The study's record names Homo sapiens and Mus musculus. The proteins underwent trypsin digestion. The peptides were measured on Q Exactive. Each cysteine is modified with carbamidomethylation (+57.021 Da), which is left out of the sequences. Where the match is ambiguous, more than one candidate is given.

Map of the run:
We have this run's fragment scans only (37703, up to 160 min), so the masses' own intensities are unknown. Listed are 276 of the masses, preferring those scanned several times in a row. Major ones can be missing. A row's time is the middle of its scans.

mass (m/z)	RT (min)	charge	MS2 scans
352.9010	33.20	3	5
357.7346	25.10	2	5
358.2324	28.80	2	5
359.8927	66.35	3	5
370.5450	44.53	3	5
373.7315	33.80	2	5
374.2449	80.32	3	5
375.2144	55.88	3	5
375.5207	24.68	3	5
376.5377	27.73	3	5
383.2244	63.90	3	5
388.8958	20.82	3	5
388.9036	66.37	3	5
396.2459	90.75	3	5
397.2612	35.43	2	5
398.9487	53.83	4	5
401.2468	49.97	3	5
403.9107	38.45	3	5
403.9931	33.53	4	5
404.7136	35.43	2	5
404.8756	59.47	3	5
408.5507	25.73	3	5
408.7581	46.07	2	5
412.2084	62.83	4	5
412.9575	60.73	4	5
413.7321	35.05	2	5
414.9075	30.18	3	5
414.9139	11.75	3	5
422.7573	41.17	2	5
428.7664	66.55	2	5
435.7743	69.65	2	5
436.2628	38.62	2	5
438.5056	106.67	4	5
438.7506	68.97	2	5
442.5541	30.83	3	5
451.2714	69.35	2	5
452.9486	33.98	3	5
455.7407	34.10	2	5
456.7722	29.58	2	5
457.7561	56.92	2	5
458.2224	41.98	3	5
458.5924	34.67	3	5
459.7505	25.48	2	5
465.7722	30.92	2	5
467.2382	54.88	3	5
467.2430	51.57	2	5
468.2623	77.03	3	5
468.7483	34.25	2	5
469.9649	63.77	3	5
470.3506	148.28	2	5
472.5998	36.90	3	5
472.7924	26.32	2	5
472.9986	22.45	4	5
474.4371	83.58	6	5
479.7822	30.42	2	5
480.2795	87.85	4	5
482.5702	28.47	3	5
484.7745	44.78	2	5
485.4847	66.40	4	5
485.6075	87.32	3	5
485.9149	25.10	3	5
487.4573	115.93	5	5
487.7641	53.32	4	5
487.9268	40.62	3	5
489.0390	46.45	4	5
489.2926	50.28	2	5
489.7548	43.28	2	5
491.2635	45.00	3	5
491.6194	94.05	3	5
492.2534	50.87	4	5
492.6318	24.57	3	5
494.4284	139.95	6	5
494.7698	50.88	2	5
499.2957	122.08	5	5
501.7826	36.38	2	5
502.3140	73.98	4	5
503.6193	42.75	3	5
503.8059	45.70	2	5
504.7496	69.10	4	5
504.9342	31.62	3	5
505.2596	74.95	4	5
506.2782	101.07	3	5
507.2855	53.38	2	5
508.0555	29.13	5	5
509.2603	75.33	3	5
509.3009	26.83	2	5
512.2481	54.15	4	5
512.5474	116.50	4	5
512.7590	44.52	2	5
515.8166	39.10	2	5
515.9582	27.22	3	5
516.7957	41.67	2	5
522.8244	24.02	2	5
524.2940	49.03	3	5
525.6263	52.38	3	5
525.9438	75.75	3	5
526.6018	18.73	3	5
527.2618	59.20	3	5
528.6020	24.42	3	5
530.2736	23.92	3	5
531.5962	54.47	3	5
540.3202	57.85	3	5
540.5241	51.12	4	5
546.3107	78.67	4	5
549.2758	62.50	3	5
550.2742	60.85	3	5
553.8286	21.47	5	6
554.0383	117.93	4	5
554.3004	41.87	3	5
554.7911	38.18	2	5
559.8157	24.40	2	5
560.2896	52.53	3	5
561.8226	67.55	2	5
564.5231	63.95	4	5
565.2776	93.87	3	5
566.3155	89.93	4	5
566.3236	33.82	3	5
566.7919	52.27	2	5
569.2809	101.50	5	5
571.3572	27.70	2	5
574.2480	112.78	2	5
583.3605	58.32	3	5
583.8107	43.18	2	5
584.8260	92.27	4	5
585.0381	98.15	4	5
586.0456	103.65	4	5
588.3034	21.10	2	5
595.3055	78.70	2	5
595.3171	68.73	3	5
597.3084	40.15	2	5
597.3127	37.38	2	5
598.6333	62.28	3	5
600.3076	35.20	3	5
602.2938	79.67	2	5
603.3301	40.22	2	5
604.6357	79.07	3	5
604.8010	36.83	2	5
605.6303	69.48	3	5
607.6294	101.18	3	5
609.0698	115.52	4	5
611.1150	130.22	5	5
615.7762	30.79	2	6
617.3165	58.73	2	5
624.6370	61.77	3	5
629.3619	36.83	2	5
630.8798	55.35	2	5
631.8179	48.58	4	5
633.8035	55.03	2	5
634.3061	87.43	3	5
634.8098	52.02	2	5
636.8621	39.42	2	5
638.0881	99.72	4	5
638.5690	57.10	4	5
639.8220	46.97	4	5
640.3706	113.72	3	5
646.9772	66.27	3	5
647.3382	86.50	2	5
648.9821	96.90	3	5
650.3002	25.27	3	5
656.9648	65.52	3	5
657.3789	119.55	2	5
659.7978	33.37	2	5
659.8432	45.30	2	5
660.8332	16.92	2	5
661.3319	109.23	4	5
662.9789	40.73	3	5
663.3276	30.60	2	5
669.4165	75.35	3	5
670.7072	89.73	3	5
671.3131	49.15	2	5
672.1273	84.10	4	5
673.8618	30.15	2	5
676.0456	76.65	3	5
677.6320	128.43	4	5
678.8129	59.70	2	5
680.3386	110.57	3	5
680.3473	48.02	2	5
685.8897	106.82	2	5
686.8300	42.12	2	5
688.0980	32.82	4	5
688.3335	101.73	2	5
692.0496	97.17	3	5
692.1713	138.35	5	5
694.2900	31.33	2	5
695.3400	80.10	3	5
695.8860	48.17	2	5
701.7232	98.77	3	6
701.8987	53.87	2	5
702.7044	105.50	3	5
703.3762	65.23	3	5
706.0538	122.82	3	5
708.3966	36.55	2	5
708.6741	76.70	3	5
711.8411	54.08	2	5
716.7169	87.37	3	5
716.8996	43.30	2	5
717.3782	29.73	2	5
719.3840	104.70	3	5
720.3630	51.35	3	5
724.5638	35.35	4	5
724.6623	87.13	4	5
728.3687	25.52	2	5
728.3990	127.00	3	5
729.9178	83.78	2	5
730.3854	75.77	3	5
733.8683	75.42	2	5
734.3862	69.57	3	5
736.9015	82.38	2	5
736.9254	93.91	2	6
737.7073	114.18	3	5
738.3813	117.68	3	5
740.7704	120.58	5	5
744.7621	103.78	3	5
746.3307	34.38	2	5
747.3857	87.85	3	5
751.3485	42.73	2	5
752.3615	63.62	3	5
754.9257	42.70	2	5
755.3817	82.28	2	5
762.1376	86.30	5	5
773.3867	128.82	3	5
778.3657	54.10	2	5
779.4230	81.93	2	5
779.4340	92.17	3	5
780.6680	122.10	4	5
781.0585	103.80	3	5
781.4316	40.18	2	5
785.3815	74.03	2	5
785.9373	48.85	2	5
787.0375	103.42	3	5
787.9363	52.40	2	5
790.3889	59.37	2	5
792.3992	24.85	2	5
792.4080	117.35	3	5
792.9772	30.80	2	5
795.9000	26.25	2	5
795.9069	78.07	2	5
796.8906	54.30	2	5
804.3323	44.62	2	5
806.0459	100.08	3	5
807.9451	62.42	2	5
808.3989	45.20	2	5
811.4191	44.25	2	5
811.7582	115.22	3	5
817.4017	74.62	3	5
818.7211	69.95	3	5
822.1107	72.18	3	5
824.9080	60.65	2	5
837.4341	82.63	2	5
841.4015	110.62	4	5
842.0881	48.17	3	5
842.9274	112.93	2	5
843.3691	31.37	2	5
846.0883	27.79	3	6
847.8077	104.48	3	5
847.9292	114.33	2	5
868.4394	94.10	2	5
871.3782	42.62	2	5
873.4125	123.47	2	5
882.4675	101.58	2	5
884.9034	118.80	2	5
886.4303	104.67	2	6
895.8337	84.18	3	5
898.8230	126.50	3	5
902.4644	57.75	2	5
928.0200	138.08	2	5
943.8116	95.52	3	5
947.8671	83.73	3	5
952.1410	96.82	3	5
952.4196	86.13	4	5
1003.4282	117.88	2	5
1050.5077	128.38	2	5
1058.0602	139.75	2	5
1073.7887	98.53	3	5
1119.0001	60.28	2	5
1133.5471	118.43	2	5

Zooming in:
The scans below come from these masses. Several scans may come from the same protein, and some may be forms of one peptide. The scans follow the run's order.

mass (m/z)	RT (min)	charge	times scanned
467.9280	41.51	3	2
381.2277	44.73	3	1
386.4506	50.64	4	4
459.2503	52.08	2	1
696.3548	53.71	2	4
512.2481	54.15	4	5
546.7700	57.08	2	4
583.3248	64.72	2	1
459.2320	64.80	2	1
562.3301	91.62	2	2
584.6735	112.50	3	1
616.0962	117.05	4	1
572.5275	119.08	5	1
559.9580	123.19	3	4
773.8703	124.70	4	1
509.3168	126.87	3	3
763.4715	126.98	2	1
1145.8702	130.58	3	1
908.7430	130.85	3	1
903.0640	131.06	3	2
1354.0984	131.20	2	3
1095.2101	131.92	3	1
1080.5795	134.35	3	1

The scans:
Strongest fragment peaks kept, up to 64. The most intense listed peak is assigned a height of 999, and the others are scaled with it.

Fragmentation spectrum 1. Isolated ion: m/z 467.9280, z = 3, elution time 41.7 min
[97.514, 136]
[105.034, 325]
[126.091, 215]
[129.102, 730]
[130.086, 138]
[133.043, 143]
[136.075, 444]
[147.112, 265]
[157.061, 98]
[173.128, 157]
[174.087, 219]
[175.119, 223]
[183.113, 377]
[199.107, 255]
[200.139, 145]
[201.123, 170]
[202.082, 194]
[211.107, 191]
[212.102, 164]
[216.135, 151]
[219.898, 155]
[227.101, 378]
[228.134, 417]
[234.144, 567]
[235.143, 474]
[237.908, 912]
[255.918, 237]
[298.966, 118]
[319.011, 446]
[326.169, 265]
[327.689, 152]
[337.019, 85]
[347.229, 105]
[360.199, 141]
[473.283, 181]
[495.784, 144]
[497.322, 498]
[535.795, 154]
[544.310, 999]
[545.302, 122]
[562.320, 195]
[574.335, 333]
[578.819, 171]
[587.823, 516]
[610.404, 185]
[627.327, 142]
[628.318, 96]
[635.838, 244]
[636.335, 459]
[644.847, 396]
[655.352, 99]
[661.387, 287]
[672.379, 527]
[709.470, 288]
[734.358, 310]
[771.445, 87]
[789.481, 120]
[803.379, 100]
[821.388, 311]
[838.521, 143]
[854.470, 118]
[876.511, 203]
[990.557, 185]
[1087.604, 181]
Proposed peptides:
* INSPNSKVNTLSK [99%]
Source protein: Trifunctional enzyme subunit alpha, mitochondrial (HADHA, P40939)
Labelled peaks: 147.112 (y1), 234.144 (y2), 347.229 (y3), 562.320 (y5), 661.387 (y6), 789.481 (y7), 876.511 (y8), 990.557 (y9), 495.784 (y9^2), 1087.604 (y10), 544.310 (y10^2), 587.823 (y11^2), 644.847 (y12^2), 228.134 (b2), 129.102 (y1-18), 130.086 (y1-17), 216.135 (y2-18), 535.795 (y10-17^2), 578.819 (y11-18^2), 635.838 (y12-18^2), 636.335 (y12-17^2), 211.107 (b2-17), 200.139 (a2)

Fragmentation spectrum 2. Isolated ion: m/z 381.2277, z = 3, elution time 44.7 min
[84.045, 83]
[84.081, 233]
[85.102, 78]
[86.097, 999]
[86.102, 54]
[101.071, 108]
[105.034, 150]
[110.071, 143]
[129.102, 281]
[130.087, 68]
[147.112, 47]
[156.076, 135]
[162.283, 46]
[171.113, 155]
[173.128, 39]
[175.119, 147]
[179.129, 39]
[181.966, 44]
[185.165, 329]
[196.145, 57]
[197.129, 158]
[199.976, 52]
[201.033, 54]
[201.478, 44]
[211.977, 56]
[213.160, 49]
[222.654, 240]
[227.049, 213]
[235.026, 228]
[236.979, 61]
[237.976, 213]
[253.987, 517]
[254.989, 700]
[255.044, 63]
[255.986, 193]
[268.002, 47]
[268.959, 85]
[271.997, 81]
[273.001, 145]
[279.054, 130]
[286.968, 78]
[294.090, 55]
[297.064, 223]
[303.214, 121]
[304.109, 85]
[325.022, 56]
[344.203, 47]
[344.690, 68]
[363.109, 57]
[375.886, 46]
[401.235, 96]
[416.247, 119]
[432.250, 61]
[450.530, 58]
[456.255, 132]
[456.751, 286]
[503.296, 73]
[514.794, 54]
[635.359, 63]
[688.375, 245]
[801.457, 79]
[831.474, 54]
Proposed peptides:
* LVQLGQAEKR [99%]
Source protein: Ubiquinone biosynthesis protein COQ9, mitochondrial (COQ9, O75208)
Labelled peaks: 175.119 (y1), 303.214 (y2), 503.296 (y4), 688.375 (y6), 344.690 (y6^2), 801.457 (y7), 401.235 (y7^2), 514.794 (y9^2), 213.160 (b2), 456.255 (y8-18^2), 456.751 (y8-17^2), 185.165 (a2), 84.045 (immonium E-18), 84.081 (immonium K-17), 86.097 (immonium L/I), 101.071 (immonium Q)

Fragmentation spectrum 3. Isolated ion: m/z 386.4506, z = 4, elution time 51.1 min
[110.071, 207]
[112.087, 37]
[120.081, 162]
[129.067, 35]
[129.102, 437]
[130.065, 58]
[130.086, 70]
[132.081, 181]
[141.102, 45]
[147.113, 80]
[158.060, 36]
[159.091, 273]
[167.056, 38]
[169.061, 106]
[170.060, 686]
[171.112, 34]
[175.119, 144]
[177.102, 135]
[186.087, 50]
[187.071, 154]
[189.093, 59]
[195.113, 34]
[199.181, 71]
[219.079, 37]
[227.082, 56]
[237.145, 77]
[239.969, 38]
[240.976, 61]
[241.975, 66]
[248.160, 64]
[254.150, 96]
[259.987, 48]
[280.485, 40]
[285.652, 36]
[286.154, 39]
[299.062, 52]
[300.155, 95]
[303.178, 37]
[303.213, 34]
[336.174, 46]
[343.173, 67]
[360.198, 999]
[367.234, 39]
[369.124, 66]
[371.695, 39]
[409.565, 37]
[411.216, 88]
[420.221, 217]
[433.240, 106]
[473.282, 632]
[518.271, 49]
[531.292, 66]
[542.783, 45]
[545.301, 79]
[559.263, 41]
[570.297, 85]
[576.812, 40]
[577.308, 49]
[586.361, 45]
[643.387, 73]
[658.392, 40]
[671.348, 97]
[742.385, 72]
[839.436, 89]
Proposed peptides:
* WGFKGQPATHGQTK [99%]
Source protein: Large ribosomal subunit protein uL3m (MRPL3, P09001)
Labelled peaks: 147.113 (y1), 248.160 (y2), 433.240 (y4), 570.297 (y5), 285.652 (y5^2), 671.348 (y6), 336.174 (y6^2), 742.385 (y7), 371.695 (y7^2), 839.436 (y8), 420.221 (y8^2), 280.485 (y8^3), 576.812 (y11^2), 129.102 (y1-18), 130.086 (y1-17), 411.216 (y8-18^2), 559.263 (b5-17), 110.071 (immonium H), 120.081 (immonium F), 159.091 (immonium W), 577.308 (y11^2 iso1)

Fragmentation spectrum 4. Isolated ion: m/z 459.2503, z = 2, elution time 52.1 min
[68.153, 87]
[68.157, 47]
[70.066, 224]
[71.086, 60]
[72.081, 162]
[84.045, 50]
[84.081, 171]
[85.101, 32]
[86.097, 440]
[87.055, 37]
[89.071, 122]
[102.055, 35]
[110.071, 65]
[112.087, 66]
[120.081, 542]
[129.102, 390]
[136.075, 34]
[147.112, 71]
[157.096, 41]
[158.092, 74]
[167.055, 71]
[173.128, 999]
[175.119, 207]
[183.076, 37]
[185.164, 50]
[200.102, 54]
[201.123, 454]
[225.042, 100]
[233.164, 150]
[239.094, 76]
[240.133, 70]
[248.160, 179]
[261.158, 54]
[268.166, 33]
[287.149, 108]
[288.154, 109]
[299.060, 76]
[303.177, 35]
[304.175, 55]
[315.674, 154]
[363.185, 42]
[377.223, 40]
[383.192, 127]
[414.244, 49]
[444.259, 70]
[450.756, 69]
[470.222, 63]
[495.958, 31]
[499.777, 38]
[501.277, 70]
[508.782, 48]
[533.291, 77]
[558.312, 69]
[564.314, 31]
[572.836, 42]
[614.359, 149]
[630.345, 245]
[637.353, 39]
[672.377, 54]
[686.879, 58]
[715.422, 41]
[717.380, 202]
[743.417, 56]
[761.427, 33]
Proposed peptides:
* SLSPGLDTK [99%]
Source protein: Pseudouridylate synthase TRUB2, mitochondrial (TRUB2, O95900)
Labelled peaks: 147.112 (y1), 248.160 (y2), 363.185 (y3), 533.291 (y5), 630.345 (y6), 315.674 (y6^2), 717.380 (y7), 201.123 (b2), 288.154 (b3), 129.102 (y1-18), 173.128 (a2), 268.166 (internal PGL), 383.192 (internal PGLD), 70.066 (immonium P), 84.081 (immonium K-17), 86.097 (immonium L/I)

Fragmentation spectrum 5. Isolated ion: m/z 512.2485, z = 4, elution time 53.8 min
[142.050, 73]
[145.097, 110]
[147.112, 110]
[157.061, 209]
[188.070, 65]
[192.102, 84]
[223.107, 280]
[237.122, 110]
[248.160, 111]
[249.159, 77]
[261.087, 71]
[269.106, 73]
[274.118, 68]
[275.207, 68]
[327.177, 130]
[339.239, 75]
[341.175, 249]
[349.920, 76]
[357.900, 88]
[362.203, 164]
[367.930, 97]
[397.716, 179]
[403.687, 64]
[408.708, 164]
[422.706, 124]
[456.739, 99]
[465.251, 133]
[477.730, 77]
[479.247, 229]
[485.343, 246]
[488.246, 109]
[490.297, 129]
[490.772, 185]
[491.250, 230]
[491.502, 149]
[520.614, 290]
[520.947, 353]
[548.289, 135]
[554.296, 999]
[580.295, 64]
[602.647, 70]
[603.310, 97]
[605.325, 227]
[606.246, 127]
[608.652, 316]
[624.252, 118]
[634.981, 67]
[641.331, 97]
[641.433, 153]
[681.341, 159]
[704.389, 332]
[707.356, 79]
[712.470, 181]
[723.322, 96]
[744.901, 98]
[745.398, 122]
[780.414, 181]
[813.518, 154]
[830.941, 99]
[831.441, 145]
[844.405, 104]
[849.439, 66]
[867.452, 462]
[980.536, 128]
Proposed peptides:
* VEDAYILTCNVSLEYEK [90%]
Source protein: T-complex protein 1 subunit zeta (CCT6A, P40227)
Labelled peaks: 147.112 (y1), 681.341 (y5), 341.175 (y5^2), 867.452 (y7), 491.250 (y8^2), 849.439 (y7-18)

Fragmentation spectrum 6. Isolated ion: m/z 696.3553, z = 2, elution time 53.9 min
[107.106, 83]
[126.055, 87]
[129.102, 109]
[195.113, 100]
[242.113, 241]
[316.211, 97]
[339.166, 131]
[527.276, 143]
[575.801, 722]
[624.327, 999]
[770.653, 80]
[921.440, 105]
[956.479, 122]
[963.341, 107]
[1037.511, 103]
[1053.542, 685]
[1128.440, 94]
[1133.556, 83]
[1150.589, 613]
Proposed peptides:
* SGPPPGSQRGPGANI [90%]
Source protein: Protein NCBP2AS2 (NCBP2AS2, Q69YL0)
Labelled peaks: 1053.542 (y11), 527.276 (y11^2), 1150.589 (y12), 575.801 (y12^2), 624.327 (y13^2), 242.113 (b3), 339.166 (b4), 195.113 (internal PP)

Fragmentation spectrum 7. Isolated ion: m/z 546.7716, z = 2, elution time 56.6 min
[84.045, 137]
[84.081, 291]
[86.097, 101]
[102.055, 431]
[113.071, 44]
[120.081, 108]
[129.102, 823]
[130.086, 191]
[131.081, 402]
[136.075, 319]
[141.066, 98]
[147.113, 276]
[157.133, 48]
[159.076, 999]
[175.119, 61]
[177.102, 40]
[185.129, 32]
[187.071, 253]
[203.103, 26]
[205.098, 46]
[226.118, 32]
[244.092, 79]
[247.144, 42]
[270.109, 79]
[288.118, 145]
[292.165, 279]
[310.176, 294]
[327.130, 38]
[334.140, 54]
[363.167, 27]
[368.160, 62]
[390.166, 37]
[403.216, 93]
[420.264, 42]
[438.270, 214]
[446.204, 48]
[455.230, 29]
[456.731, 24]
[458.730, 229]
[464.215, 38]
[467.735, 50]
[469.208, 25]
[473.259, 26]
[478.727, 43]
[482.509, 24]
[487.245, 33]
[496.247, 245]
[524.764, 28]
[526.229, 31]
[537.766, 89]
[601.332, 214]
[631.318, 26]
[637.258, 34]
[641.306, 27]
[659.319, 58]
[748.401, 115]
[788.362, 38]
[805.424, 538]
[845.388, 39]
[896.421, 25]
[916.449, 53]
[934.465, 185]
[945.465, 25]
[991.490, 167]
Proposed peptides:
* TGEGFYKYK [99%]
Source protein: Hydroxyacyl-coenzyme A dehydrogenase, mitochondrial (HADH, Q16836)
Labelled peaks: 147.113 (y1), 310.176 (y2), 438.270 (y3), 601.332 (y4), 748.401 (y5), 805.424 (y6), 403.216 (y6^2), 934.465 (y7), 467.735 (y7^2), 991.490 (y8), 496.247 (y8^2), 159.076 (b2), 288.118 (b3), 129.102 (y1-18), 130.086 (y1-17), 292.165 (y2-18), 916.449 (y7-18), 458.730 (y7-18^2), 487.245 (y8-18^2), 141.066 (b2-18), 270.109 (b3-18), 327.130 (b4-18), 637.258 (b6-18), 131.081 (a2), 537.766 (parent-18^2), 177.102 (internal GF-28), 187.071 (internal GE), 205.098 (internal GF), 244.092 (internal GEG), 334.140 (internal EGF), 368.160 (internal GFY), 455.230 (internal YKY), 84.045 (immonium E-18), 84.081 (immonium K-17), 102.055 (immonium E), 120.081 (immonium F), 136.075 (immonium Y)

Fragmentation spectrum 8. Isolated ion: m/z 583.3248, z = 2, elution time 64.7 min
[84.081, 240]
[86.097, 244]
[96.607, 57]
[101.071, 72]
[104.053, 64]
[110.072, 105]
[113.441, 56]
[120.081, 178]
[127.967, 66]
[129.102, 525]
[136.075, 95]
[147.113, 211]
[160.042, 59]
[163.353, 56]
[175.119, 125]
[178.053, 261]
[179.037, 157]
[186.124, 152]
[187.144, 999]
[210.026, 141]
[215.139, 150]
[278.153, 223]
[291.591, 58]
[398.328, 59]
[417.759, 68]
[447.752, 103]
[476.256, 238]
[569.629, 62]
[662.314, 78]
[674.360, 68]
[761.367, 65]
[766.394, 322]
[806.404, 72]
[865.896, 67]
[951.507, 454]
Proposed peptides:
* TIGKGFQGVMK [98%]
Source protein: Large ribosomal subunit protein uL3m (MRPL3, P09001)
Labelled peaks: 147.113 (y1), 278.153 (y2), 766.394 (y7), 447.752 (y8^2), 951.507 (y9), 476.256 (y9^2), 215.139 (b2), 129.102 (y1-18), 187.144 (a2), 186.124 (internal GK), 84.081 (immonium K-17), 86.097 (immonium L/I), 101.071 (immonium Q), 104.053 (immonium M), 120.081 (immonium F)

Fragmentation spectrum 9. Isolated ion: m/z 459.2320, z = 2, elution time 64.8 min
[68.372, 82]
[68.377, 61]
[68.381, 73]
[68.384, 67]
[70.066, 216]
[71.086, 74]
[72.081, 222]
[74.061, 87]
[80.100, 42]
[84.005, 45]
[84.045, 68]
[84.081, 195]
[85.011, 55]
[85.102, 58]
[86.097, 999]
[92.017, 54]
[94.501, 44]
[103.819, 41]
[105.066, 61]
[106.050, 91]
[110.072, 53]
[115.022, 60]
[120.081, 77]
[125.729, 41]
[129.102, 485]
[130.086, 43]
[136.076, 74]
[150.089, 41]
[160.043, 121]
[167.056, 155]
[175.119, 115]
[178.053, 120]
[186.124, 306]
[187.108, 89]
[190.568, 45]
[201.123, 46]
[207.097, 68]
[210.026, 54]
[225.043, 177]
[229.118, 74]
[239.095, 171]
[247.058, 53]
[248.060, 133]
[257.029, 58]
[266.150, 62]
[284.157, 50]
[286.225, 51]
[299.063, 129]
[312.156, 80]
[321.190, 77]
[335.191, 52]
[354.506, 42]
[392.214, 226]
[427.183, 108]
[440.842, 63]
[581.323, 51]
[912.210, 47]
Proposed peptides:
* [-17.0265]-QSIDVGKTS [99%]
Source protein: Adrenodoxin, mitochondrial (FDX1, P10109)
Labelled peaks: 106.050 (y1), 207.097 (y2), 335.191 (y3), 392.214 (y4), 312.156 (b3), 427.183 (b4), 84.045 (a1), 284.157 (a3), 72.081 (immonium V), 74.061 (immonium T), 84.081 (immonium K-17), 86.097 (immonium L/I)

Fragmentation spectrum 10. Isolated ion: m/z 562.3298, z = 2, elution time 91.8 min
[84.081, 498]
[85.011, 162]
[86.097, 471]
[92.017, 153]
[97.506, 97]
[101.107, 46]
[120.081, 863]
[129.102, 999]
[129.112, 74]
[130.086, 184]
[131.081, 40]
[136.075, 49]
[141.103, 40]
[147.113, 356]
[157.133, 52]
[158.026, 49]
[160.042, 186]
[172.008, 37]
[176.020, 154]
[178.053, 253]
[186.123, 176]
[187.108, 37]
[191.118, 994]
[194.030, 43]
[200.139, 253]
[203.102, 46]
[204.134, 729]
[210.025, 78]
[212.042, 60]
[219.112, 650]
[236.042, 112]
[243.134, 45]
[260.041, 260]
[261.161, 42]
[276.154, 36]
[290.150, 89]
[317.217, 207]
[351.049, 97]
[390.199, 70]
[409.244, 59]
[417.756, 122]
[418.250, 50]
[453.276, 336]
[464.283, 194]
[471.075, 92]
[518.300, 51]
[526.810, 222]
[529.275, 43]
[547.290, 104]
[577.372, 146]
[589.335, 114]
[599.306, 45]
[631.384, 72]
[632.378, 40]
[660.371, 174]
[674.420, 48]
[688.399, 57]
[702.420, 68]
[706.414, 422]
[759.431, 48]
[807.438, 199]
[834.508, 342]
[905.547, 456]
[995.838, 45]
Proposed peptides:
* AFAKELFLGK [99%]
Source protein: Complex I assembly factor ACAD9, mitochondrial (ACAD9, Q9H845)
Labelled peaks: 147.113 (y1), 204.134 (y2), 317.217 (y3), 464.283 (y4), 577.372 (y5), 706.414 (y6), 834.508 (y7), 417.756 (y7^2), 905.547 (y8), 453.276 (y8^2), 526.810 (y9^2), 219.112 (b2), 290.150 (b3), 547.290 (b5), 660.371 (b6), 807.438 (b7), 129.102 (y1-18), 130.086 (y1-17), 186.123 (y2-18), 187.108 (y2-17), 688.399 (y6-18), 409.244 (y7-17^2), 518.300 (y9-17^2), 529.275 (b5-18), 191.118 (a2), 632.378 (a6), 200.139 (internal AK), 243.134 (internal EL), 261.161 (internal LF), 390.199 (internal ELF), 84.081 (immonium K-17), 86.097 (immonium L/I), 101.107 (immonium K), 120.081 (immonium F)

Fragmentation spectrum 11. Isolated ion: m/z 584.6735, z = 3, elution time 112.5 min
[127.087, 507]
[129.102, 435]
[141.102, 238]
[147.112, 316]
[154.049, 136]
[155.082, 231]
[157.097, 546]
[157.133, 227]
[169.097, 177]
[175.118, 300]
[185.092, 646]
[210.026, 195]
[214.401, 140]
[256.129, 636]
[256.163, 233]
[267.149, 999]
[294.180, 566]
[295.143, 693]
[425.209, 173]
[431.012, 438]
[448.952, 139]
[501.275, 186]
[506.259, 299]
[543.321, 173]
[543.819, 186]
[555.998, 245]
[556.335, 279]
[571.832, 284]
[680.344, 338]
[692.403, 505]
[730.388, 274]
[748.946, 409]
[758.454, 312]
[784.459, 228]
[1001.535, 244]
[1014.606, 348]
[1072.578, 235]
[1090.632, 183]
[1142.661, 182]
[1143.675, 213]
Proposed peptides:
* SPAIAAVGPIKQLPDFK [99%]
Source protein: Mitochondrial-processing peptidase subunit beta (PMPCB, O75439)
Labelled peaks: 147.112 (y1), 294.180 (y2), 506.259 (y4), 543.321 (y9^2), 1142.661 (y10), 571.832 (y10^2), 692.403 (y13^2), 748.946 (y14^2), 784.459 (y15^2), 185.092 (b2), 256.129 (b3), 129.102 (y1-18), 157.097 (a2), 256.163 (internal AIA), 543.819 (y9^2 iso1), 1143.675 (y10 iso1)

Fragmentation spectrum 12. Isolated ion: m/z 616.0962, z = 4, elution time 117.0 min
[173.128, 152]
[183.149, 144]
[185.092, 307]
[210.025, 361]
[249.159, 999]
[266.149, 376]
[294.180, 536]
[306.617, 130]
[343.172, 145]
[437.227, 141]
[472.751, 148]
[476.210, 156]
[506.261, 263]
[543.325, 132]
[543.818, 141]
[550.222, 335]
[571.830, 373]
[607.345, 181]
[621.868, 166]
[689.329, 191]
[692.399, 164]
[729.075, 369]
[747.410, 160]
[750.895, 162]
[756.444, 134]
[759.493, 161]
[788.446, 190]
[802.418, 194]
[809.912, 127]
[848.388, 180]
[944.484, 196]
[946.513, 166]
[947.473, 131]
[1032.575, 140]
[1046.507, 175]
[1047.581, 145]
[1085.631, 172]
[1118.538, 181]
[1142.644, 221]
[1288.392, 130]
Against scan 11, the neutral mass is about 709.36 Da heavier. Recurring here: that scan's y2, y4, y9^2, y10, y10^2 and y13^2.
Proposed peptides:
* YIYNRSPAIAAVGPIKQLPDFK [90%]
Source protein: Mitochondrial-processing peptidase subunit beta (PMPCB, O75439)
Labelled peaks: 294.180 (y2), 506.261 (y4), 747.410 (y6), 1085.631 (y9), 543.325 (y9^2), 1142.644 (y10), 571.830 (y10^2), 692.399 (y13^2), 729.075 (y20^3), 947.473 (b8-18), 249.159 (a2)

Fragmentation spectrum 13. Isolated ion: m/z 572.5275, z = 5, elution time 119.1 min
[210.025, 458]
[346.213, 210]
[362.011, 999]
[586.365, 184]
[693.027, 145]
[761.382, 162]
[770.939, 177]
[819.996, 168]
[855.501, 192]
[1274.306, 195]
Proposed peptides:
* YIYNRSPAIAAVGPIKQLPDFKQIR [60%]
Source protein: Mitochondrial-processing peptidase subunit beta (PMPCB, O75439), if the peptide is right
Labelled peaks: 346.213 (y5^2), 819.996 (y14^2), 855.501 (y15^2)

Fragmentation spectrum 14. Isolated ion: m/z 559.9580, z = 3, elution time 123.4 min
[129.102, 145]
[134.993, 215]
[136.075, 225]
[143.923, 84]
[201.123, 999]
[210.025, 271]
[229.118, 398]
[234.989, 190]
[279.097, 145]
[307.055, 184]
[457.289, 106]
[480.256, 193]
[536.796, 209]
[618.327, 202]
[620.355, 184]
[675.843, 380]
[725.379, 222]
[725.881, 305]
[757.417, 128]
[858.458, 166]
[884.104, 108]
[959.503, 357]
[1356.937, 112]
Proposed peptides:
* DLVDYITTHYKGPR [99%]
Source protein: Mitochondrial-processing peptidase subunit beta (PMPCB, O75439)
Labelled peaks: 457.289 (y4), 620.355 (y5), 757.417 (y6), 858.458 (y7), 959.503 (y8), 480.256 (y8^2), 536.796 (y9^2), 618.327 (y10^2), 675.843 (y11^2), 725.379 (y12^2), 229.118 (b2), 201.123 (a2), 279.097 (internal DY), 136.075 (immonium Y), 725.881 (y12^2 iso1)

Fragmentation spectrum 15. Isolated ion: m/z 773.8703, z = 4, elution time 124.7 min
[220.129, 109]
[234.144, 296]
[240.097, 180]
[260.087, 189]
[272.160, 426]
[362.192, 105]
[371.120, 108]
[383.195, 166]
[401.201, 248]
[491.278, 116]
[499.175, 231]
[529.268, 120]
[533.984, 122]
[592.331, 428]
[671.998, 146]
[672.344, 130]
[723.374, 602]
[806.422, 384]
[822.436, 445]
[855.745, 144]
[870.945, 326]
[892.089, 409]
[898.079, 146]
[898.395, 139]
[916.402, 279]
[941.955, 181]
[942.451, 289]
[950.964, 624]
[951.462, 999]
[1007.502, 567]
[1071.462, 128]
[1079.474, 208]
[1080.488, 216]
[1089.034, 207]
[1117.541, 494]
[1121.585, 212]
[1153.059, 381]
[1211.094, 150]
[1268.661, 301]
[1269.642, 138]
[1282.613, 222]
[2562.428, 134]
Proposed peptides:
* TGIEQGSDAGYLCESQKFGELVMTKESK [99%]
Source protein: Trifunctional enzyme subunit alpha, mitochondrial (HADHA, P40939)
Labelled peaks: 234.144 (y2), 491.278 (y4), 592.331 (y5), 723.374 (y6), 362.192 (y6^2), 822.436 (y7), 1121.585 (y10), 1268.661 (y11), 806.422 (y14^2), 870.945 (y15^2), 950.964 (y16^2), 1007.502 (y17^2), 671.998 (y17^3), 1089.034 (y18^2), 1117.541 (y19^2), 1153.059 (y20^2), 1282.613 (y23^2), 898.079 (y24^3), 272.160 (b3), 401.201 (b4), 529.268 (b5), 916.402 (b10), 1079.474 (b11), 941.955 (y16-18^2), 942.451 (y16-17^2), 383.195 (b4-18), 898.395 (b10-18), 260.087 (internal GSD), 951.462 (y16^2 iso1)

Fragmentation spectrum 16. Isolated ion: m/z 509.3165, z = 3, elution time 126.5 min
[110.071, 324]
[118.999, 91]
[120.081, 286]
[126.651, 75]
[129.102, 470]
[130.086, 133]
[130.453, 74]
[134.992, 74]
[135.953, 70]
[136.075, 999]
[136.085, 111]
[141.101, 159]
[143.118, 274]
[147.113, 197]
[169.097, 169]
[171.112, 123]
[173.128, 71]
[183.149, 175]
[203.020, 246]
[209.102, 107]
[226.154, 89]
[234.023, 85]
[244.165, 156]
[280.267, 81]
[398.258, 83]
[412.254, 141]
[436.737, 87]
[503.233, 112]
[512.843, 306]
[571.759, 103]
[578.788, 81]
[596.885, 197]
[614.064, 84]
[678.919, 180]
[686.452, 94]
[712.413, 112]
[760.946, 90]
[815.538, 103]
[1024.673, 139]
Proposed peptides:
* GLYPAPLKIIDVVK [99%]
Source protein: Trifunctional enzyme subunit alpha, mitochondrial (HADHA, P40939)
Labelled peaks: 147.113 (y1), 173.128 (y3^2), 686.452 (y6), 1024.673 (y9), 512.843 (y9^2), 596.885 (y11^2), 398.258 (y11^3), 171.112 (b2), 712.413 (b7), 129.102 (y1-18), 130.086 (y1-17), 143.118 (a2), 141.101 (internal PA-28), 169.097 (internal PA), 136.075 (immonium Y)

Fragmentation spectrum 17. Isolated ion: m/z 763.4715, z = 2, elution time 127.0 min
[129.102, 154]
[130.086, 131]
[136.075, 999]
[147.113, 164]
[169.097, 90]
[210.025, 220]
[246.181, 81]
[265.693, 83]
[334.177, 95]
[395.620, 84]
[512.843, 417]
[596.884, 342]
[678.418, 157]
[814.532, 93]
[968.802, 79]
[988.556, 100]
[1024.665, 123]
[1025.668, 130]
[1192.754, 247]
Same neutral mass as scan 16, in a different charge state and at about the same time. Shared peaks include that scan's y1, y9, y9^2 and y11^2.
Proposed peptides:
* GLYPAPLKIIDVVK [90%]
Source protein: Trifunctional enzyme subunit alpha, mitochondrial (HADHA, P40939)
Labelled peaks: 147.113 (y1), 246.181 (y2), 814.532 (y7), 1024.665 (y9), 512.843 (y9^2), 1192.754 (y11), 596.884 (y11^2), 678.418 (y12^2), 334.177 (b3), 129.102 (y1-18), 130.086 (y1-17), 169.097 (internal PA), 136.075 (immonium Y), 1025.668 (y9 iso1)

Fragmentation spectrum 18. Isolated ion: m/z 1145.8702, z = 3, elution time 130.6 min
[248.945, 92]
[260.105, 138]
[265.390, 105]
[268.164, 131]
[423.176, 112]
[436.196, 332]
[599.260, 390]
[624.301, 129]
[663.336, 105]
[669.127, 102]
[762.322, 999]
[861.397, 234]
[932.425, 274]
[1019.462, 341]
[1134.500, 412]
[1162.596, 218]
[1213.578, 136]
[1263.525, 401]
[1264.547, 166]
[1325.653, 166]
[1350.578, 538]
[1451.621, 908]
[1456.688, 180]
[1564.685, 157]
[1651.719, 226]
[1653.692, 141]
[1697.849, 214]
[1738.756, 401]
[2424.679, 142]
Proposed peptides:
* ATLTVDKSSSTAYMQLSSLTSEDSAVYYCTR [99%]
Source protein: IgA heavy chain VDJ region (X5J5G5, Mus musculus)
Labelled peaks: 436.196 (y3), 599.260 (y4), 762.322 (y5), 861.397 (y6), 932.425 (y7), 1019.462 (y8), 1134.500 (y9), 1263.525 (y10), 1350.578 (y11), 1451.621 (y12), 1564.685 (y13), 1651.719 (y14), 1738.756 (y15), 1162.596 (b12), 1325.653 (b13), 663.336 (b13^2), 1456.688 (b14), 1697.849 (b16), 268.164 (b3-18), 260.105 (internal MQ)

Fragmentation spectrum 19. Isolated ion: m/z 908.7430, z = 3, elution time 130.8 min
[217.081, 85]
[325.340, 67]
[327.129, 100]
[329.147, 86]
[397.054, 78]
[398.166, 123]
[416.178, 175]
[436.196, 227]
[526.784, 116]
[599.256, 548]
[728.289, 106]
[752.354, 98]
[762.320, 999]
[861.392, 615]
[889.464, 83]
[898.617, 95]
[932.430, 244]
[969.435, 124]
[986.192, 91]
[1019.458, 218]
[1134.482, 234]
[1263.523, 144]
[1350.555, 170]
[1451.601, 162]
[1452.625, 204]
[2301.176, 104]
Proposed peptides:
* SSSTAYM[+15.9949]QLSSLTSEDSAVYYCTR with an M+1 precursor [90%]
Source protein: IgA heavy chain VDJ region (X5J5G5, Mus musculus)
Labelled peaks: 436.196 (y3), 599.256 (y4), 762.320 (y5), 861.392 (y6), 932.430 (y7), 1019.458 (y8), 1134.482 (y9), 1263.523 (y10), 1350.555 (y11), 1451.601 (y12), 416.178 (b5-18), 217.081 (internal SE)

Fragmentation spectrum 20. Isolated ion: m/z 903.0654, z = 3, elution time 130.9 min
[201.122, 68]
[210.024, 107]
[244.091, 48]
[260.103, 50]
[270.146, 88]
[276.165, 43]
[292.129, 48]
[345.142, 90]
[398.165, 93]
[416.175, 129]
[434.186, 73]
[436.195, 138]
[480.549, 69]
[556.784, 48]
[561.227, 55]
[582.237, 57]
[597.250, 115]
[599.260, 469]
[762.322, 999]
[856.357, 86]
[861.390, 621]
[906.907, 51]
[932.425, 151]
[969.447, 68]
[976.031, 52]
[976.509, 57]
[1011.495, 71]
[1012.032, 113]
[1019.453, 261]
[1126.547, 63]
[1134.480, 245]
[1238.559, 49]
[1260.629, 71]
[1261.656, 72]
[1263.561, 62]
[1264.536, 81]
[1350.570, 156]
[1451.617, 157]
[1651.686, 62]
Relative to scan 18, this peptide measures about 728.41 Da lighter. Recurring here: that scan's y4, y5, y6, y7, y8, y9, y11 and y12. Shifted by that mass: scan 18's b12 to 434.186 (b5 here), b13 to 597.250 (b6 here), b16 to 969.447 (b9 here).
Proposed peptides:
* SSSTAYMQLSSLTSEDSAVYYCTR [99%]
Source protein: IgA heavy chain VDJ region (X5J5G5, Mus musculus)
Labelled peaks: 276.165 (y2), 436.195 (y3), 599.260 (y4), 762.322 (y5), 861.390 (y6), 932.425 (y7), 1019.453 (y8), 1134.480 (y9), 1350.570 (y11), 1451.617 (y12), 434.186 (b5), 597.250 (b6), 856.357 (b8), 969.447 (b9), 582.237 (y4-17), 244.091 (b3-18), 345.142 (b4-18), 416.175 (b5-18), 1238.559 (b12-18), 201.122 (internal LS), 260.103 (internal MQ)

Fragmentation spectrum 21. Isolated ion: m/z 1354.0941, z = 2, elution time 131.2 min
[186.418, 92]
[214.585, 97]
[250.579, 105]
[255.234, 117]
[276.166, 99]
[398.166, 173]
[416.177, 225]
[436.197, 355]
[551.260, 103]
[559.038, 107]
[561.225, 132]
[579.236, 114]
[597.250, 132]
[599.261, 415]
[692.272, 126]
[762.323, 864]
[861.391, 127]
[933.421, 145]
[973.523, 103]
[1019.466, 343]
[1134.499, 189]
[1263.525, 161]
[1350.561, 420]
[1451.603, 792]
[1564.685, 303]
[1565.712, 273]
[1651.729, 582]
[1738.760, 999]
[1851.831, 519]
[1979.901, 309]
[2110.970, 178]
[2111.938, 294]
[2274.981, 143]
Same neutral mass as scan 20, at another charge and at about the same time. Recurring here: scan 20's y3, y4, y5, y6, y8, y9, y11 and y12.
Proposed peptides:
* SSSTAYMQLSSLTSEDSAVYYCTR [99%]
Source protein: IgA heavy chain VDJ region (X5J5G5, Mus musculus)
Labelled peaks: 276.166 (y2), 436.197 (y3), 599.261 (y4), 762.323 (y5), 861.391 (y6), 1019.466 (y8), 1134.499 (y9), 1263.525 (y10), 1350.561 (y11), 1451.603 (y12), 1564.685 (y13), 1651.729 (y14), 1738.760 (y15), 1851.831 (y16), 1979.901 (y17), 597.250 (b6), 416.177 (b5-18), 579.236 (b6-18)

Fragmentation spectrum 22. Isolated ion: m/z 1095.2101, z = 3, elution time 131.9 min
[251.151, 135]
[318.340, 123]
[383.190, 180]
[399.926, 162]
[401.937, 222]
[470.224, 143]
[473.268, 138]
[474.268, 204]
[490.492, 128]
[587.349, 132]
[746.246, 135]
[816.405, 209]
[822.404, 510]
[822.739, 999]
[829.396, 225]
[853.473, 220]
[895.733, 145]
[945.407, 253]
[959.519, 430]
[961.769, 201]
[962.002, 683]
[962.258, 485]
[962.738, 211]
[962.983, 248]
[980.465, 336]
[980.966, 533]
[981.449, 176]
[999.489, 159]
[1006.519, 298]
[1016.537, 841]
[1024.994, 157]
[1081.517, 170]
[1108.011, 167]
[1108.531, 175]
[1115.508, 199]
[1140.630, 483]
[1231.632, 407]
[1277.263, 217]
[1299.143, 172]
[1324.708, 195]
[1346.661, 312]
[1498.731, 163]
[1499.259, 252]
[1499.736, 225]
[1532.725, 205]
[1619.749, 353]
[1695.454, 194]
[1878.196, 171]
Proposed peptides:
* SLSPGLDTKQLPSPGWSWDSQGPSSTLGLER [90%]
Source protein: Pseudouridylate synthase TRUB2, mitochondrial (TRUB2, O95900)
Labelled peaks: 474.268 (y4), 587.349 (y5), 959.519 (y9), 1016.537 (y10), 1231.632 (y12), 1346.661 (y13), 1532.725 (y14), 1619.749 (y15), 980.465 (y18^2), 1498.731 (y28^2), 1140.630 (b11), 1324.708 (b13), 1299.143 (y24-17^2), 383.190 (internal PGLD), 980.966 (y18^2 iso1)

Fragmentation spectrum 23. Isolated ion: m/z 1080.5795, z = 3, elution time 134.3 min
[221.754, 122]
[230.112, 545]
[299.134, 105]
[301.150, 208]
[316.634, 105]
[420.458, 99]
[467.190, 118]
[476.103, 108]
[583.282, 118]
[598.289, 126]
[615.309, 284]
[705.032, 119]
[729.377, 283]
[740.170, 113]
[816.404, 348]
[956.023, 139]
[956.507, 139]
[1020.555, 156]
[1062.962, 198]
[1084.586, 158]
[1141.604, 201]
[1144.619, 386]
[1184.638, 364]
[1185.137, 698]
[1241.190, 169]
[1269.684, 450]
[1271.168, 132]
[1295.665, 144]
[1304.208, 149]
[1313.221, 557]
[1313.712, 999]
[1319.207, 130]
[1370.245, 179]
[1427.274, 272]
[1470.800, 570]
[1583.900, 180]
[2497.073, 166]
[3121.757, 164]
Proposed peptides:
* SAAASNLSGLSLQEAQQILNVSKLSPEEVQK [90%]
Source protein: Mitochondrial import inner membrane translocase subunit TIM16 (PAM16, Q9Y3D7) (or a close relative)
Labelled peaks: 729.377 (y6), 816.404 (y7), 1144.619 (y10), 1470.800 (y13), 1583.900 (y14), 956.023 (y17^2), 1020.555 (y18^2), 1084.586 (y19^2), 1184.638 (y21^2), 1241.190 (y22^2), 1269.684 (y23^2), 1313.221 (y24^2), 230.112 (b3), 301.150 (b4), 615.309 (b7), 1304.208 (y24-18^2), 598.289 (b7-17), 1185.137 (y21^2 iso1), 1313.712 (y24^2 iso1)

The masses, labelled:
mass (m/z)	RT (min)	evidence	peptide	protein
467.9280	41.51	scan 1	INSPNSKVNTLSK	HADHA
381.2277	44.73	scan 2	LVQLGQAEKR	COQ9
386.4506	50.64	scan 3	WGFKGQPATHGQTK	MRPL3
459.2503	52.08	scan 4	SLSPGLDTK	TRUB2
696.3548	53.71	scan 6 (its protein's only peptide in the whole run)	SGPPPGSQRGPGANI	NCBP2AS2 (rests on one peptide)
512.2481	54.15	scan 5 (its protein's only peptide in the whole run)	VEDAYILTCNVSLEYEK	CCT6A (rests on one peptide)
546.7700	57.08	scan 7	TGEGFYKYK	HADH
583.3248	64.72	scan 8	TIGKGFQGVMK	MRPL3
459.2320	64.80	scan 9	[-17.0265]-QSIDVGKTS	FDX1
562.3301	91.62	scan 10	AFAKELFLGK	ACAD9
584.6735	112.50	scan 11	SPAIAAVGPIKQLPDFK	PMPCB
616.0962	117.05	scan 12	YIYNRSPAIAAVGPIKQLPDFK	PMPCB
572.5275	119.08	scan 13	YIYNRSPAIAAVGPIKQLPDFKQIR (uncertain)	PMPCB, if the peptide is right
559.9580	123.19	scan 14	DLVDYITTHYKGPR	PMPCB
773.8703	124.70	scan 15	TGIEQGSDAGYLCESQKFGELVMTKESK	HADHA
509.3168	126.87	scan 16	GLYPAPLKIIDVVK	HADHA
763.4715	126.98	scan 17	GLYPAPLKIIDVVK	HADHA
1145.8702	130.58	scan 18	ATLTVDKSSSTAYMQLSSLTSEDSAVYYCTR	IgA heavy chain VDJ region (X5J5G5)
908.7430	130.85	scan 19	SSSTAYM[+15.9949]QLSSLTSEDSAVYYCTR with an M+1 precursor	IgA heavy chain VDJ region (X5J5G5)
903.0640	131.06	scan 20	SSSTAYMQLSSLTSEDSAVYYCTR	IgA heavy chain VDJ region (X5J5G5)
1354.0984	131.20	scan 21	SSSTAYMQLSSLTSEDSAVYYCTR	IgA heavy chain VDJ region (X5J5G5)
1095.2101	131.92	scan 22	SLSPGLDTKQLPSPGWSWDSQGPSSTLGLER	TRUB2
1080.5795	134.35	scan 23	SAAASNLSGLSLQEAQQILNVSKLSPEEVQK	PAM16 (or a close relative)

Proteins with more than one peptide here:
- Scans 1, 15, 16 and 17: 3 peptides of Trifunctional enzyme subunit alpha, mitochondrial (HADHA, P40939). These scans cover residues 54-66 and 296-337 of its 763 residues.
- Scans 3 and 8: 2 peptides of Large ribosomal subunit protein uL3m (MRPL3, P09001). These scans cover residues 210-220 and 222-235 of its 348 residues.
- Scans 4 and 22: 2 peptides of Pseudouridylate synthase TRUB2, mitochondrial (TRUB2, O95900). These scans cover residues 297-327 of its 331 residues.
- Scans 11, 12 and 14: 3 peptides of Mitochondrial-processing peptidase subunit beta (PMPCB, O75439). These scans cover residues 225-238 and 457-478 of its 489 residues. Scan 13 may belong here too.
- Scans 18, 19, 20 and 21: 2 peptides of IgA heavy chain VDJ region (X5J5G5, Mus musculus). These scans cover residues 60-90 of its 110 residues.